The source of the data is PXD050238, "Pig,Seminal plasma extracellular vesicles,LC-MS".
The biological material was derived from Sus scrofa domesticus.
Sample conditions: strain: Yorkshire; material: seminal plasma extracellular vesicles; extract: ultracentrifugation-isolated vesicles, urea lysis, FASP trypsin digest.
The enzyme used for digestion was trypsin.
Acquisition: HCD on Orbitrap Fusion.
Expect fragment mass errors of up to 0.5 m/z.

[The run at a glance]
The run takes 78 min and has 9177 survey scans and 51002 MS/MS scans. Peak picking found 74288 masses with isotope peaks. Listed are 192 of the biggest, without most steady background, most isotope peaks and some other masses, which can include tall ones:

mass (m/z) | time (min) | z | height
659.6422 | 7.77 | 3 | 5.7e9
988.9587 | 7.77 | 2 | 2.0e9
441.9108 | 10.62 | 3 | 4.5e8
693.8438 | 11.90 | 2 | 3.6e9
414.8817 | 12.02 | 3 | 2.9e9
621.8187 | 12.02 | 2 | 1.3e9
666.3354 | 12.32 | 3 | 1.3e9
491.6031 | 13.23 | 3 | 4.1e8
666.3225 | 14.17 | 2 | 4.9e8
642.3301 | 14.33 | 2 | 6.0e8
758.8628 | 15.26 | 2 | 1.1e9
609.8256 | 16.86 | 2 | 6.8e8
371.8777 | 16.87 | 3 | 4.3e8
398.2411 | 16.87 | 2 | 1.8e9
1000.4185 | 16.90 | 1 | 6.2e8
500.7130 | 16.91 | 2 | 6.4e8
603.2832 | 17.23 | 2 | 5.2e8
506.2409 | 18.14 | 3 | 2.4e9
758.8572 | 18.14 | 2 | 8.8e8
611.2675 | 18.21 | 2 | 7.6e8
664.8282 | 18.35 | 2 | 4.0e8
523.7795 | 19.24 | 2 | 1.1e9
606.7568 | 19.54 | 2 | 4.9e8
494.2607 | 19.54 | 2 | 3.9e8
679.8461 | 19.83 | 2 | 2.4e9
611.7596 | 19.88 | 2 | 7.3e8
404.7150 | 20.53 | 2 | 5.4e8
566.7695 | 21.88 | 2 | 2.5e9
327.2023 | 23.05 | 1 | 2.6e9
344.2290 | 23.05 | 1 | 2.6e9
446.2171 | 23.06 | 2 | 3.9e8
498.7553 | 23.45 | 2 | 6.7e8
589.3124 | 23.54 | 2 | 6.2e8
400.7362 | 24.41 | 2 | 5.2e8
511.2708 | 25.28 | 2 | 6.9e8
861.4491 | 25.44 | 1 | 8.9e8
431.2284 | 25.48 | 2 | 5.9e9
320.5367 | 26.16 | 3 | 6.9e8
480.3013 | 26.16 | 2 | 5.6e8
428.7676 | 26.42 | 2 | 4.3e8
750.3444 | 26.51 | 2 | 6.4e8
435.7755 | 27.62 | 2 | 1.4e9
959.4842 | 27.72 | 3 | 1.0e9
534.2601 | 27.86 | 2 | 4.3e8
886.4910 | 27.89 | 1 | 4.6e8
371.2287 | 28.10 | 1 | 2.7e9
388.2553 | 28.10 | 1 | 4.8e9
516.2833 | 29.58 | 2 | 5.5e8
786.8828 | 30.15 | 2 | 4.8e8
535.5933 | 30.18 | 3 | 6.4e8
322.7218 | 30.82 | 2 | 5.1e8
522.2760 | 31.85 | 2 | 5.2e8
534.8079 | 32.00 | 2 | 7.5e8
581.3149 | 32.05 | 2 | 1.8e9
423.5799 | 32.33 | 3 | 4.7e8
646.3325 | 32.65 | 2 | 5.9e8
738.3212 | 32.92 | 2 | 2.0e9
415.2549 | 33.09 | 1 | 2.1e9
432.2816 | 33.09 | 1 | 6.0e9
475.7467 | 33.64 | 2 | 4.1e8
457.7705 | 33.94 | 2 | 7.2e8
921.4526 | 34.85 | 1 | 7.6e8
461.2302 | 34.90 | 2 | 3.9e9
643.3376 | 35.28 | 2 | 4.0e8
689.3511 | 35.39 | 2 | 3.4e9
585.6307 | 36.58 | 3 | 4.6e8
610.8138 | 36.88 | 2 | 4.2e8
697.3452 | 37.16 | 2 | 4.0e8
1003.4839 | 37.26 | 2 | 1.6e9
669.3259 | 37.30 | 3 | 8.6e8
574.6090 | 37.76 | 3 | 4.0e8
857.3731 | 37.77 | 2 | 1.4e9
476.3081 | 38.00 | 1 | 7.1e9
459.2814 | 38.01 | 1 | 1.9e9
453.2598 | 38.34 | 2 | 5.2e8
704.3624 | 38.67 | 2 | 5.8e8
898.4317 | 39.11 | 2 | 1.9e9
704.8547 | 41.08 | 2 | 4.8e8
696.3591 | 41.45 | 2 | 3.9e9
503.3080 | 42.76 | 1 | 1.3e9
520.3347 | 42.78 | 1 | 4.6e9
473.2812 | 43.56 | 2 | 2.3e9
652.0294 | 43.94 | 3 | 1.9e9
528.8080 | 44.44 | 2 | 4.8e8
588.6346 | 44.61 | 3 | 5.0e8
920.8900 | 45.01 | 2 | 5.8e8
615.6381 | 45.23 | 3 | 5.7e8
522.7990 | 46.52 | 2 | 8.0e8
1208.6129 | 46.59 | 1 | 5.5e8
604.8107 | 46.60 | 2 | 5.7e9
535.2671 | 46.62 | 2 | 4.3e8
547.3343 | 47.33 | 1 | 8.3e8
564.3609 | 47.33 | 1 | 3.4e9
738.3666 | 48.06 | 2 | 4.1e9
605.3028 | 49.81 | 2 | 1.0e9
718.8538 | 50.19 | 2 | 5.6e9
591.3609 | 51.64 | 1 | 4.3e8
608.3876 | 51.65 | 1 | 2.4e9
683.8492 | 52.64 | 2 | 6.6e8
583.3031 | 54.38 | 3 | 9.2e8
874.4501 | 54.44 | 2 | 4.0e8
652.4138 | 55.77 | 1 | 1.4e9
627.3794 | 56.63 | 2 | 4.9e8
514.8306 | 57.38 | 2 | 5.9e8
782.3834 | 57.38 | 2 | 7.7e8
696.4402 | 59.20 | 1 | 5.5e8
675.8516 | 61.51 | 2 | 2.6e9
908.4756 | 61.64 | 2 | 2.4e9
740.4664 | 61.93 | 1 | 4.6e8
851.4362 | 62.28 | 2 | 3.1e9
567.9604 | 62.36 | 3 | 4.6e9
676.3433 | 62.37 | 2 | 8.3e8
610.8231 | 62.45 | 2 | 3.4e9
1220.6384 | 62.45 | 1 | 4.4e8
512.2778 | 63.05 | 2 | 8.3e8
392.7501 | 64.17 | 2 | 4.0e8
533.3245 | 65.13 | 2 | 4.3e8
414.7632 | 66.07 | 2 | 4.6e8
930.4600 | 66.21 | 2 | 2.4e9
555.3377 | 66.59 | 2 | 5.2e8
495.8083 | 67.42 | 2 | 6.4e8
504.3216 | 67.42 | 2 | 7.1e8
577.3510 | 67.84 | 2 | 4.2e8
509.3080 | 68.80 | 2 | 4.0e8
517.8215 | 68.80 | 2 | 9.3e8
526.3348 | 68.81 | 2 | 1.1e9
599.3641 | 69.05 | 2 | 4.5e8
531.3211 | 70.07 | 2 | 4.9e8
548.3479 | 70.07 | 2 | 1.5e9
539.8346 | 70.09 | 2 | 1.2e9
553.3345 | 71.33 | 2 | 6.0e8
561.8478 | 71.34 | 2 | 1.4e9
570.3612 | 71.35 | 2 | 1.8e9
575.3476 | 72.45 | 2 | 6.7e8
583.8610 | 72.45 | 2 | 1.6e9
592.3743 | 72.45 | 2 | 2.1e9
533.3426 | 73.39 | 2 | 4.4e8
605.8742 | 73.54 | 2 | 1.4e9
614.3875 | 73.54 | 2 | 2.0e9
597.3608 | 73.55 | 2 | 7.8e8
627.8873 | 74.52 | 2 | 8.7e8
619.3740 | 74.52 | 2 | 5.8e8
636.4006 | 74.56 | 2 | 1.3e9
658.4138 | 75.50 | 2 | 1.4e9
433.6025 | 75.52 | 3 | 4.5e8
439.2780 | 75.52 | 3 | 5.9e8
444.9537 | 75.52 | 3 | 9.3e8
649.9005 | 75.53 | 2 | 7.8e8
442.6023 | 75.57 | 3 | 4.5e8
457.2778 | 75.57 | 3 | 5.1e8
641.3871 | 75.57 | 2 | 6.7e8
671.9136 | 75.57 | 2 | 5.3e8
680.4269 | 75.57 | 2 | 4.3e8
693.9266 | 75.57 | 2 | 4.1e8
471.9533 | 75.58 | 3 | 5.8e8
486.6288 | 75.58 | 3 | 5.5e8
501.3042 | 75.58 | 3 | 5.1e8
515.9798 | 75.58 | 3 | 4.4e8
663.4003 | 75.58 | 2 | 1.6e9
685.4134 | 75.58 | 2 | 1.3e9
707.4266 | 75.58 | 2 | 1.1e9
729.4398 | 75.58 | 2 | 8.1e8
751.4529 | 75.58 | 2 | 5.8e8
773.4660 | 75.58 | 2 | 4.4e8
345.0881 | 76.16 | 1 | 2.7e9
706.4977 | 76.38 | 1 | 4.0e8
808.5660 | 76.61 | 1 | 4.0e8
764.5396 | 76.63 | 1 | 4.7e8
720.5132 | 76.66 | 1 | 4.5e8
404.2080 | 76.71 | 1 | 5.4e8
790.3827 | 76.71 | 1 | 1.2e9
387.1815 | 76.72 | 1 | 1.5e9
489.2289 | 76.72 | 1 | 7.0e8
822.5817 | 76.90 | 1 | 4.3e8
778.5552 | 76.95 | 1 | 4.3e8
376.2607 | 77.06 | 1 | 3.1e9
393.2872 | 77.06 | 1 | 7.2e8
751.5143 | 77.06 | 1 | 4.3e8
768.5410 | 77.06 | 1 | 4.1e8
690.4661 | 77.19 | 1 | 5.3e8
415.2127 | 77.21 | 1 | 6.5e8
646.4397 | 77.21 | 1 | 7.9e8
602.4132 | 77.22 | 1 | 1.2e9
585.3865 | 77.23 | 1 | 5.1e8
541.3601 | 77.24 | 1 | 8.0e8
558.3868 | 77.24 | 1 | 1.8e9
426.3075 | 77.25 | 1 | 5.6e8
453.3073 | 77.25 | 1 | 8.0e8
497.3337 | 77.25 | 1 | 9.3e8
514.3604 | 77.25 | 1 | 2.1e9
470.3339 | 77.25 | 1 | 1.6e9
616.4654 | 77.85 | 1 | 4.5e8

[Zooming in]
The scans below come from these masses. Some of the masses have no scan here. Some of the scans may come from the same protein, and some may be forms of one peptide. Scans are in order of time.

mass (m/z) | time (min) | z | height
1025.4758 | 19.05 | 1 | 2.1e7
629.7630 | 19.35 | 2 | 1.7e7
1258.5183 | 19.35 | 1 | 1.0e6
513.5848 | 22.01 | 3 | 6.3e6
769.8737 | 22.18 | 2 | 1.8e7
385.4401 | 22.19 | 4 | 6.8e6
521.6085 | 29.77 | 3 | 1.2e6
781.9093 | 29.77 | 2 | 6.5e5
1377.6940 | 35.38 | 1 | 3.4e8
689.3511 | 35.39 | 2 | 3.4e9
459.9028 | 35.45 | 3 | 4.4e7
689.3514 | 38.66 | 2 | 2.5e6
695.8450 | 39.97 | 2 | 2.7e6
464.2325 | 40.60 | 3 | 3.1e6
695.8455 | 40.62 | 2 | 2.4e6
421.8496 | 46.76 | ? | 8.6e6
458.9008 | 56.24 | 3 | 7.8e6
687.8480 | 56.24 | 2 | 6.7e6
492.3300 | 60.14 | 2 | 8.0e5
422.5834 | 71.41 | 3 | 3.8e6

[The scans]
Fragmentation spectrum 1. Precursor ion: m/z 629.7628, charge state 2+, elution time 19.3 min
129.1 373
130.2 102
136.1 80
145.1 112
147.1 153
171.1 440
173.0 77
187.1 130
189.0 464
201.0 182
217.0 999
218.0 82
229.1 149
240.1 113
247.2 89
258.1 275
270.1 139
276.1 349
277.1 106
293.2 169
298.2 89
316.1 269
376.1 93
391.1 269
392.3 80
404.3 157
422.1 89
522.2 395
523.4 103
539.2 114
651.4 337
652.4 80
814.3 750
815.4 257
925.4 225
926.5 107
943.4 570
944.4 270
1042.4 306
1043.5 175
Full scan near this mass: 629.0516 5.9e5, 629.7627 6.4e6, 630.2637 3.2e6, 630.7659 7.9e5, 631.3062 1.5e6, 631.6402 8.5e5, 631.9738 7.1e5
Matches:
- TDVEYEMDEK: near certain
Labelled peaks: {"y1": 147.1, "y2": 276.1, "y3": 391.1, "y4": 522.2, "y5": 651.4, "y6": 814.3, "y7": 943.4, "y8": 1042.4, "b2": 217.0, "b3": 316.1, "y1-18": 129.1, "y2-18": 258.1, "y7-18": 925.4, "b3-18": 298.2, "a2": 189.0, "immonium Y": 136.1, "y4 isotope": 523.4, "y5 isotope": 652.4, "y6 isotope": 815.4, "y7-18 isotope": 926.5, "y7 isotope": 944.4, "y8 isotope": 1043.5}

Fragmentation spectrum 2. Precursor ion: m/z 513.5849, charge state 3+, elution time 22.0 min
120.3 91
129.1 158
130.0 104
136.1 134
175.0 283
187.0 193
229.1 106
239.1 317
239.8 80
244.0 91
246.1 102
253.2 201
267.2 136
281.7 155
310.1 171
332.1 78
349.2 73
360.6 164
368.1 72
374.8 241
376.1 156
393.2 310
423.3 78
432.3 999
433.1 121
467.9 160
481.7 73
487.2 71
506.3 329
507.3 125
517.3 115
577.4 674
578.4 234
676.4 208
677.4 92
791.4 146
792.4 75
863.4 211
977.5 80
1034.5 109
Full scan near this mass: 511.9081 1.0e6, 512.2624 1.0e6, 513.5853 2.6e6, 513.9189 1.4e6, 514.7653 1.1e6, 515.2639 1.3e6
Matches:
- HETHGGEDVAIFAR: near certain
Labelled peaks: {"y1": 175.0, "y2": 246.1, "y3": 393.2, "y4": 506.3, "y5": 577.4, "y6": 676.4, "y7": 791.4, "y9": 977.5, "y10": 1034.5, "y13^3+": 467.9, "b2": 267.2, "b3": 368.1, "b4^2+": 253.2, "b5^2+": 281.7, "b6^2+": 310.1, "b7^2+": 374.8, "b8": 863.4, "b8^2+": 432.3, "b9^2+": 481.7, "b10^2+": 517.3, "y2-17": 229.1, "b4-18": 487.2, "b8-18^2+": 423.3, "a2": 239.1, "y4 isotope": 507.3, "y5 isotope": 578.4, "y6 isotope": 677.4, "y7 isotope": 792.4}

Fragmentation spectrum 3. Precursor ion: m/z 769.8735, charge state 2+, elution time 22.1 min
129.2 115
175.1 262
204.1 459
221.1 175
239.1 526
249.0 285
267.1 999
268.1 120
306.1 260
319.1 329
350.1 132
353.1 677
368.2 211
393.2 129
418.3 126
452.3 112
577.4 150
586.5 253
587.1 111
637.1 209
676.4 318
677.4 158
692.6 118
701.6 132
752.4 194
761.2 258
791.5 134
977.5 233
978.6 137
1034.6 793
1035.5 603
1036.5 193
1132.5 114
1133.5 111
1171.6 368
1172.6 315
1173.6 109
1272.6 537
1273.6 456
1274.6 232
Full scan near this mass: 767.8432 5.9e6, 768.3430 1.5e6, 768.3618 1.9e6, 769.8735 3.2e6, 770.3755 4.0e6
The same neutral mass as scan 2, in a different charge state and at about the same time. Recurring here: scan 2's b3, y1, y3, y5, y6, y7, y9 and y10.
Matches:
- HETHGGEDVAIFAR: near certain
Labelled peaks: {"y1": 175.1, "y3": 393.2, "y5": 577.4, "y6": 676.4, "y7": 791.5, "y9": 977.5, "y10": 1034.6, "y11": 1171.6, "y11^2+": 586.5, "y12": 1272.6, "y12^2+": 637.1, "y13^2+": 701.6, "b2": 267.1, "b3": 368.2, "y13-18^2+": 692.6, "b2-18": 249.0, "b3-18": 350.1, "a2": 239.1, "precursor-18^2+": 761.2, "y6 isotope": 677.4, "y9 isotope": 978.6, "y10 isotope": 1035.5, "y11 isotope": 1172.6, "y12 isotope": 1273.6}

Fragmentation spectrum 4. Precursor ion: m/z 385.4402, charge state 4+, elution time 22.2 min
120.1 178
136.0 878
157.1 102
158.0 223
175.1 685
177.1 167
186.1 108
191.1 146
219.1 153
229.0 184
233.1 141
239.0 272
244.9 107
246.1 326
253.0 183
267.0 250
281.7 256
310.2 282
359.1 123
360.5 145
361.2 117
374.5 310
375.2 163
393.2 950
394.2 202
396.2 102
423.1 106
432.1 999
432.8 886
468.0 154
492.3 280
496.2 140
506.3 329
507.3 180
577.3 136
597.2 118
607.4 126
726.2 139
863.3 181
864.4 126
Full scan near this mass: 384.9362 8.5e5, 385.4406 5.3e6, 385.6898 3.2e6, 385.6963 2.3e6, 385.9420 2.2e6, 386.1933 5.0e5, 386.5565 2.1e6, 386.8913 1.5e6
The same neutral mass as scan 3, in a different charge state and at about the same time. Recurring here: scan 3's b2, y1, y3 and y5.
Matches:
- HETHGGEDVAIFAR: near certain
Labelled peaks: {"y1": 175.1, "y2": 246.1, "y3": 393.2, "y4": 506.3, "y5": 577.3, "y7^2+": 396.2, "y13^3+": 468.0, "b2": 267.0, "b4^2+": 253.0, "b5^2+": 281.7, "b6^2+": 310.2, "b7^2+": 374.5, "b8": 863.3, "b8^2+": 432.1, "y1-18": 157.1, "y1-17": 158.0, "b8-18^2+": 423.1, "immonium F": 120.1, "y3 isotope": 394.2, "b8 isotope": 864.4}

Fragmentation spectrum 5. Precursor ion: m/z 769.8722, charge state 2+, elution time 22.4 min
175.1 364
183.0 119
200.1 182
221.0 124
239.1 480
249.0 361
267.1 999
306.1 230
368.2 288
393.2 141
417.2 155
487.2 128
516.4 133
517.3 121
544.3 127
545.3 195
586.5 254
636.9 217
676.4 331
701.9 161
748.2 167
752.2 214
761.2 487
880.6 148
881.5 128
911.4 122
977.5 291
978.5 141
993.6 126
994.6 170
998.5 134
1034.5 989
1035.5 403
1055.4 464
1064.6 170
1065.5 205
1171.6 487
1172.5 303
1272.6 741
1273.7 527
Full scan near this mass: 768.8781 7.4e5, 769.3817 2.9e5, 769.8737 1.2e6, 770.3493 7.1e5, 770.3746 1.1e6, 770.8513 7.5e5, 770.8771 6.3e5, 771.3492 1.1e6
Same neutral mass as scan 4, in a different charge state and at about the same time. The peaks in common include scan 4's b2, y1 and y3.
Matches:
- HETHGGEDVAIFAR: near certain
Labelled peaks: {"y1": 175.1, "y3": 393.2, "y6": 676.4, "y9": 977.5, "y10": 1034.5, "y11": 1171.6, "y11^2+": 586.5, "y12": 1272.6, "y12^2+": 636.9, "b2": 267.1, "b3": 368.2, "b7": 748.2, "b4-18": 487.2, "b5-18": 544.3, "a2": 239.1, "precursor-18^2+": 761.2, "y9 isotope": 978.5, "y10 isotope": 1035.5, "y11 isotope": 1172.5, "y12 isotope": 1273.7}

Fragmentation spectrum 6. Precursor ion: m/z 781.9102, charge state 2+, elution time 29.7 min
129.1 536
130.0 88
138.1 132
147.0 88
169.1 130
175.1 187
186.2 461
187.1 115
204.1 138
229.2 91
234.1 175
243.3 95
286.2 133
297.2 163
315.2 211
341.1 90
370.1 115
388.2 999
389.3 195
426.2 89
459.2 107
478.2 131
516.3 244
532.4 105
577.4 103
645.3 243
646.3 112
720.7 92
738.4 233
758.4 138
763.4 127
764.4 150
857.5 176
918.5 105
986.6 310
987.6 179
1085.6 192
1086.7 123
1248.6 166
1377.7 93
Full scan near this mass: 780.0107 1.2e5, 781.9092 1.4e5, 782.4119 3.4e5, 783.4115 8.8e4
Matches:
- GKEYVEVLEGAPGSK: near certain
Labelled peaks: {"y1": 147.0, "y2": 234.1, "y4": 388.2, "y5": 459.2, "y6": 516.3, "y7": 645.3, "y8": 758.4, "y9": 857.5, "y10": 986.6, "y11": 1085.6, "y12": 1248.6, "y13": 1377.7, "b2": 186.2, "b3": 315.2, "b4": 478.2, "b5": 577.4, "b8": 918.5, "y1-18": 129.1, "y4-18": 370.1, "b2-17": 169.1, "b3-18": 297.2, "y4 isotope": 389.3, "y7 isotope": 646.3, "y10 isotope": 987.6, "y11 isotope": 1086.7}

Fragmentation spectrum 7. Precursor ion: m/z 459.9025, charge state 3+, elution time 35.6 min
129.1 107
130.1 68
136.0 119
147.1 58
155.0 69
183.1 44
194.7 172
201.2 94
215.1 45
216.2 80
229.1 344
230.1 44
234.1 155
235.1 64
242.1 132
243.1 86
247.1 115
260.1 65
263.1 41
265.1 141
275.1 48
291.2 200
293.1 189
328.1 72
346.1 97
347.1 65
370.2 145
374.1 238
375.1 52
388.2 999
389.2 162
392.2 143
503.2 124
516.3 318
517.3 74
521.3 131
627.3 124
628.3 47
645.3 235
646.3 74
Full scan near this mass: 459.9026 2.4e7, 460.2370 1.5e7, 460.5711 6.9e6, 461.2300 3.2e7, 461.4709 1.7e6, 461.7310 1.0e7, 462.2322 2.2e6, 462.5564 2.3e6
Relative to scan 6, this peptide measures about 185.12 Da lighter. Shared peaks include scan 6's y1, y2, y4, y6 and y7. Moved by the same mass: that scan's b4 to 293.1 (b2 here), b5 to 392.2 (b3 here).
Matches:
- EYVEVLEGAPGSK: near certain
Labelled peaks: {"y1": 147.1, "y2": 234.1, "y3": 291.2, "y4": 388.2, "y4^2+": 194.7, "y6": 516.3, "y7": 645.3, "b2": 293.1, "b3": 392.2, "b4": 521.3, "y1-18": 129.1, "y2-18": 216.2, "y4-18": 370.2, "y7-18": 627.3, "b2-18": 275.1, "b3-18": 374.1, "b4-18": 503.2, "a2": 265.1, "immonium Y": 136.0, "b3-18 isotope": 375.1, "y4 isotope": 389.2, "y6 isotope": 517.3, "y7 isotope": 646.3}

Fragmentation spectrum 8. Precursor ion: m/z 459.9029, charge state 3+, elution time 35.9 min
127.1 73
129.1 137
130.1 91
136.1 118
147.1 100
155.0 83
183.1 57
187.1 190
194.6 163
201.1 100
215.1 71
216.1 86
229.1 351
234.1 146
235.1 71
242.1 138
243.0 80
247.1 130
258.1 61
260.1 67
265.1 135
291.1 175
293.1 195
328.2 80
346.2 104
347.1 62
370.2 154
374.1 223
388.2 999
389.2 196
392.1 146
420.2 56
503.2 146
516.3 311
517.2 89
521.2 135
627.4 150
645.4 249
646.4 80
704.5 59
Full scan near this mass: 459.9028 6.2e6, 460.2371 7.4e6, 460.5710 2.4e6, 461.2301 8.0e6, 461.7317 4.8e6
The same precursor as scan 7 and at about the same time. The peaks in common include scan 7's b4, y1, y2, y3, y4, y4^2+, y6 and y7.
Matches:
- EYVEVLEGAPGSK: near certain
Labelled peaks: {"y1": 147.1, "y2": 234.1, "y3": 291.1, "y4": 388.2, "y4^2+": 194.6, "y6": 516.3, "y7": 645.4, "b2": 293.1, "b3": 392.1, "b4": 521.2, "y1-18": 129.1, "y2-18": 216.1, "y4-18": 370.2, "y9-18^2+": 420.2, "b3-18": 374.1, "b4-18": 503.2, "a2": 265.1, "immonium Y": 136.1, "y4 isotope": 389.2, "y6 isotope": 517.2, "y7 isotope": 646.4}

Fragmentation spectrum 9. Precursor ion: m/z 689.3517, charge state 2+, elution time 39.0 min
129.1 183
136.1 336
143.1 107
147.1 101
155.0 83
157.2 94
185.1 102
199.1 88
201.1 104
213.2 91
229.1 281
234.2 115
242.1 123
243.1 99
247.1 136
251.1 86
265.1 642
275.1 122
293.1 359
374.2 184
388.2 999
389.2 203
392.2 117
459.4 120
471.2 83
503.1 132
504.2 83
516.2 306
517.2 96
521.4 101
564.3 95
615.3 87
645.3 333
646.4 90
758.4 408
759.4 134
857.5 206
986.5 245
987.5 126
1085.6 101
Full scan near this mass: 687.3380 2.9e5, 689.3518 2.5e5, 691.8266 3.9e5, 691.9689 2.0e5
The same neutral mass as scan 8, at another charge, but 3 min later. Recurring here: scan 8's b2, b3, b4, y1, y2, y4, y6 and y7.
Matches:
- EYVEVLEGAPGSK: near certain
Labelled peaks: {"y1": 147.1, "y2": 234.2, "y4": 388.2, "y5": 459.4, "y6": 516.2, "y7": 645.3, "y8": 758.4, "y9": 857.5, "y10": 986.5, "y11": 1085.6, "b2": 293.1, "b3": 392.2, "b4": 521.4, "y1-18": 129.1, "b2-18": 275.1, "b3-18": 374.2, "b4-18": 503.1, "a2": 265.1, "immonium Y": 136.1, "y4 isotope": 389.2, "y6 isotope": 517.2, "y7 isotope": 646.4, "y8 isotope": 759.4, "y10 isotope": 987.5}

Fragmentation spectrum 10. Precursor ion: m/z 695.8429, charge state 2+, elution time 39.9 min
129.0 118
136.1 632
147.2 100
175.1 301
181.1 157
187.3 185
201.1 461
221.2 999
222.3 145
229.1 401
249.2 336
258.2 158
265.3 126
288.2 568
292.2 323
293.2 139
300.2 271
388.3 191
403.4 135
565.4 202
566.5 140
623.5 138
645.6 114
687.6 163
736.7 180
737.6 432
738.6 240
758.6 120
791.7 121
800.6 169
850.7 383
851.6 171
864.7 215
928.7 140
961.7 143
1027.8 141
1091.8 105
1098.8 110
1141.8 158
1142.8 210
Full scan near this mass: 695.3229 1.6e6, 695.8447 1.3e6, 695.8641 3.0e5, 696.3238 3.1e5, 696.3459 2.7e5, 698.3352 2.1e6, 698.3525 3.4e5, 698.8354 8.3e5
Matches:
- DIAYQLM[Oxidation]HN[Deamidated]IR: near certain
Labelled peaks: {"y1": 175.1, "y2": 288.2, "y3": 403.4, "y6": 800.6, "y7": 928.7, "b2": 229.1, "b3": 300.2, "a2": 201.1, "immonium Y": 136.1}

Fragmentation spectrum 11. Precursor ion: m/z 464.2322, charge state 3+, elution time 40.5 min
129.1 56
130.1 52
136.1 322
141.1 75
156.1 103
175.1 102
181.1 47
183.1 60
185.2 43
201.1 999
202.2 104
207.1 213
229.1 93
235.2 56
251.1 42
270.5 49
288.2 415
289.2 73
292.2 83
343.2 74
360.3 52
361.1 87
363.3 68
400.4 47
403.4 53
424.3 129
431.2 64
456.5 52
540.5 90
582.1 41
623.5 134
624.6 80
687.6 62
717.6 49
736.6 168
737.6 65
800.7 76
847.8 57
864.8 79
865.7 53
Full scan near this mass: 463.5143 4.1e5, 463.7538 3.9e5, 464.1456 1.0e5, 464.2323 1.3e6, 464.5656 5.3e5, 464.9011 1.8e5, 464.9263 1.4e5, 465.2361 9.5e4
The same neutral mass as scan 10, in a different charge state. Recurring here: scan 10's b2, y1, y2 and y3.
Matches:
- DIAYQLM[Oxidation]HN[Deamidated]IR: near certain
Labelled peaks: {"y1": 175.1, "y2": 288.2, "y3": 403.4, "y4": 540.5, "y9^2+": 582.1, "b2": 229.1, "a2": 201.1, "immonium Y": 136.1}

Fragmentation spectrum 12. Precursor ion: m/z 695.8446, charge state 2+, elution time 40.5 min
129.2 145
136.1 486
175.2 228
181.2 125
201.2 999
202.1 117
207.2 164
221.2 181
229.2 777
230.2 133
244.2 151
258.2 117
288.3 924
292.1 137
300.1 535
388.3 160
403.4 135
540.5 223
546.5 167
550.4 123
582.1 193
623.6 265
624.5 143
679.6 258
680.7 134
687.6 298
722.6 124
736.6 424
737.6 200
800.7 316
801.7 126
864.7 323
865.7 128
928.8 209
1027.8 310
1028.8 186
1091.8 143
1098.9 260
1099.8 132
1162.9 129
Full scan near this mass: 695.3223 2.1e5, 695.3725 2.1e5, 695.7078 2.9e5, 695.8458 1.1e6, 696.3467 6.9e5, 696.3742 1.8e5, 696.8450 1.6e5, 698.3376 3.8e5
Same neutral mass as scan 11, at another charge and at about the same time. The peaks in common include scan 11's b2, y1, y2, y3, y4 and y9^2+.
Matches:
- DIAYQLM[Oxidation]HN[Deamidated]IR: near certain
Labelled peaks: {"y1": 175.2, "y2": 288.3, "y3": 403.4, "y4": 540.5, "y6": 800.7, "y7": 928.8, "y8": 1091.8, "y8^2+": 546.5, "y9^2+": 582.1, "b2": 229.2, "b3": 300.1, "a2": 201.2, "immonium Y": 136.1, "y6 isotope": 801.7}

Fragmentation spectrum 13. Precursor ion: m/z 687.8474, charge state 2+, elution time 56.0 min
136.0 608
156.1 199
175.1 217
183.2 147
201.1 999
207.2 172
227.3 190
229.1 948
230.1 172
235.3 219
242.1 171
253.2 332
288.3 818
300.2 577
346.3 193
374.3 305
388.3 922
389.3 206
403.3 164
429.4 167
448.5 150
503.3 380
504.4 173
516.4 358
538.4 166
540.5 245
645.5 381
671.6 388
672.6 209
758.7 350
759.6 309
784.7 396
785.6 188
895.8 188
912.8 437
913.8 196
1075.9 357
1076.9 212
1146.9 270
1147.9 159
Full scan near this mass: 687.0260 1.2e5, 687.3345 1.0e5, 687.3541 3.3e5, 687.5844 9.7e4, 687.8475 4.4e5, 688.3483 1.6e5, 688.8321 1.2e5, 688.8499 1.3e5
Relative to scan 10, this peptide measures about 15.99 Da lighter. Recurring here: that scan's b2, b3, y1, y2 and y3. Moved by the same mass: that scan's y6 to 784.7, y7 to 912.8.
Matches:
- DIAYQLMHN[Deamidated]IR: near certain
Labelled peaks: {"y1": 175.1, "y2": 288.3, "y3": 403.3, "y4": 540.5, "y5": 671.6, "y6": 784.7, "y7": 912.8, "y8": 1075.9, "y8^2+": 538.4, "y9": 1146.9, "b2": 229.1, "b3": 300.2, "y7-17": 895.8, "a2": 201.1, "immonium Y": 136.0, "y5 isotope": 672.6, "y6 isotope": 785.6, "y7 isotope": 913.8, "y8 isotope": 1076.9, "y9 isotope": 1147.9}

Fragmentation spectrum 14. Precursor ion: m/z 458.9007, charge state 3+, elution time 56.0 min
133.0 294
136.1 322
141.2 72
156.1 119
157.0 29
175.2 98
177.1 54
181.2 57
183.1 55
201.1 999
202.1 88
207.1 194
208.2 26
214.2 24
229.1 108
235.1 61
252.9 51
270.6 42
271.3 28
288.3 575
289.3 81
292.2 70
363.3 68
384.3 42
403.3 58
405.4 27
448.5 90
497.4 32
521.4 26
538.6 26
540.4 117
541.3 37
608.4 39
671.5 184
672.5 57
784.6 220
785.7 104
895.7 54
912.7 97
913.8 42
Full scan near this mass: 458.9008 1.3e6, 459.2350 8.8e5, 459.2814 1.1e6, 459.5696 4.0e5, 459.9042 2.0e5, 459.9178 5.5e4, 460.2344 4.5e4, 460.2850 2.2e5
Same neutral mass as scan 13, at another charge and at about the same time. Shared peaks include that scan's y1, y2, y3, y4, y5, y6, y7 and y8^2+.
Matches:
- DIAYQLMHN[Deamidated]IR: near certain
Labelled peaks: {"y1": 175.2, "y2": 288.3, "y3": 403.3, "y4": 540.4, "y5": 671.5, "y6": 784.6, "y7": 912.7, "y8^2+": 538.6, "b2": 229.1, "y7-17^2+": 448.5, "a2": 201.1, "immonium Y": 136.1, "y4 isotope": 541.3, "y5 isotope": 672.5, "y6 isotope": 785.7, "y7 isotope": 913.8}

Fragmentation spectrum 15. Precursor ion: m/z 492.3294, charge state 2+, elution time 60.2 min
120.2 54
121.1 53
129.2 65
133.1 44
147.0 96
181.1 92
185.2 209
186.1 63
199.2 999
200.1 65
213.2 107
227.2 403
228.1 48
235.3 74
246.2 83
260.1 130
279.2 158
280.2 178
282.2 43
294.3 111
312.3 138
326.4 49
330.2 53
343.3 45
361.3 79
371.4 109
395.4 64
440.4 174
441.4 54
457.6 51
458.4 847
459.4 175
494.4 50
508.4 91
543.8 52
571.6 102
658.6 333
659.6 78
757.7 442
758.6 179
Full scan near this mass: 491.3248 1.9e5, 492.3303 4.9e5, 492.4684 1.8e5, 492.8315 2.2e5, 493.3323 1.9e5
Matches:
- LLVSIPTLK: near certain
Labelled peaks: {"y1": 147.0, "y2": 260.1, "y3": 361.3, "y4": 458.4, "y5": 571.6, "y6": 658.6, "y7": 757.7, "b2": 227.2, "b3": 326.4, "y1-18": 129.2, "y3-18": 343.3, "y4-18": 440.4, "b4-18": 395.4, "b5-18": 508.4, "a2": 199.2, "y4 isotope": 459.4, "y6 isotope": 659.6, "y7 isotope": 758.6}

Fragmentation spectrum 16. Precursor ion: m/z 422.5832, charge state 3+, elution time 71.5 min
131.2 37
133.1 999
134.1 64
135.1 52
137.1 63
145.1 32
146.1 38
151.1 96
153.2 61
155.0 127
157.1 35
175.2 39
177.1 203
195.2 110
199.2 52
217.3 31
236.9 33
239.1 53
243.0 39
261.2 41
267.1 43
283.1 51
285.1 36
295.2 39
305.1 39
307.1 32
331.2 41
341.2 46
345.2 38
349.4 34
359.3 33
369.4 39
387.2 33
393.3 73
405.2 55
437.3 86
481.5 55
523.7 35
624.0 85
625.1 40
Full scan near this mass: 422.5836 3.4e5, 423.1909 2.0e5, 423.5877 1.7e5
Matches: none found

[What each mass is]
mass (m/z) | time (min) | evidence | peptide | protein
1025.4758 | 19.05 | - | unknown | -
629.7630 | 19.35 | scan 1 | TDVEYEMDEK | ALPL
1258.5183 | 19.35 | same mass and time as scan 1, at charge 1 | TDVEYEMDEK | ALPL
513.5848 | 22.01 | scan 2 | HETHGGEDVAIFAR | ALPL
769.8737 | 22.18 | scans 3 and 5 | HETHGGEDVAIFAR | ALPL
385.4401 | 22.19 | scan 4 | HETHGGEDVAIFAR | ALPL
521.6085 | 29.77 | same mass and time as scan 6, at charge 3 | GKEYVEVLEGAPGSK | a variant or close relative of Major seminal plasma glycoprotein PSP-I (P35495)
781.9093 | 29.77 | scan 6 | GKEYVEVLEGAPGSK | a variant or close relative of Major seminal plasma glycoprotein PSP-I (P35495)
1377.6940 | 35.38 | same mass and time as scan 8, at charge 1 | EYVEVLEGAPGSK | a variant or close relative of Major seminal plasma glycoprotein PSP-I (P35495)
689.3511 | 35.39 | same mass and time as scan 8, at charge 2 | EYVEVLEGAPGSK | a variant or close relative of Major seminal plasma glycoprotein PSP-I (P35495)
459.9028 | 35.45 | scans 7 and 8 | EYVEVLEGAPGSK | a variant or close relative of Major seminal plasma glycoprotein PSP-I (P35495)
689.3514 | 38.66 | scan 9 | EYVEVLEGAPGSK | a variant or close relative of Major seminal plasma glycoprotein PSP-I (P35495)
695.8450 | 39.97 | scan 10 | DIAYQLM[Oxidation]HN[Deamidated]IR | ALPL
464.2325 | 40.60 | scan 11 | DIAYQLM[Oxidation]HN[Deamidated]IR | ALPL
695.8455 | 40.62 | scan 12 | DIAYQLM[Oxidation]HN[Deamidated]IR | ALPL
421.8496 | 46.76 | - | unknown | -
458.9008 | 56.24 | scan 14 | DIAYQLMHN[Deamidated]IR | ALPL
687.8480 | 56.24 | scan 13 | DIAYQLMHN[Deamidated]IR | ALPL
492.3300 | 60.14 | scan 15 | LLVSIPTLK | a variant or close relative of Major seminal plasma glycoprotein PSP-I (P35495)
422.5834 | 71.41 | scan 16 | unknown | -

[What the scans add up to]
- Scans 1, 2, 3, 4, 5, 10, 11, 12, 13 and 14: 3 peptides of Alkaline phosphatase (ALPL, A0A8D1WF37). These scans cover residues 514-524, 543-552 and 762-775 of its 835 residues.
- Scans 6, 7, 8, 9 and 15: 3 peptides of Major seminal plasma glycoprotein PSP-I (P35495) or of its close relatives.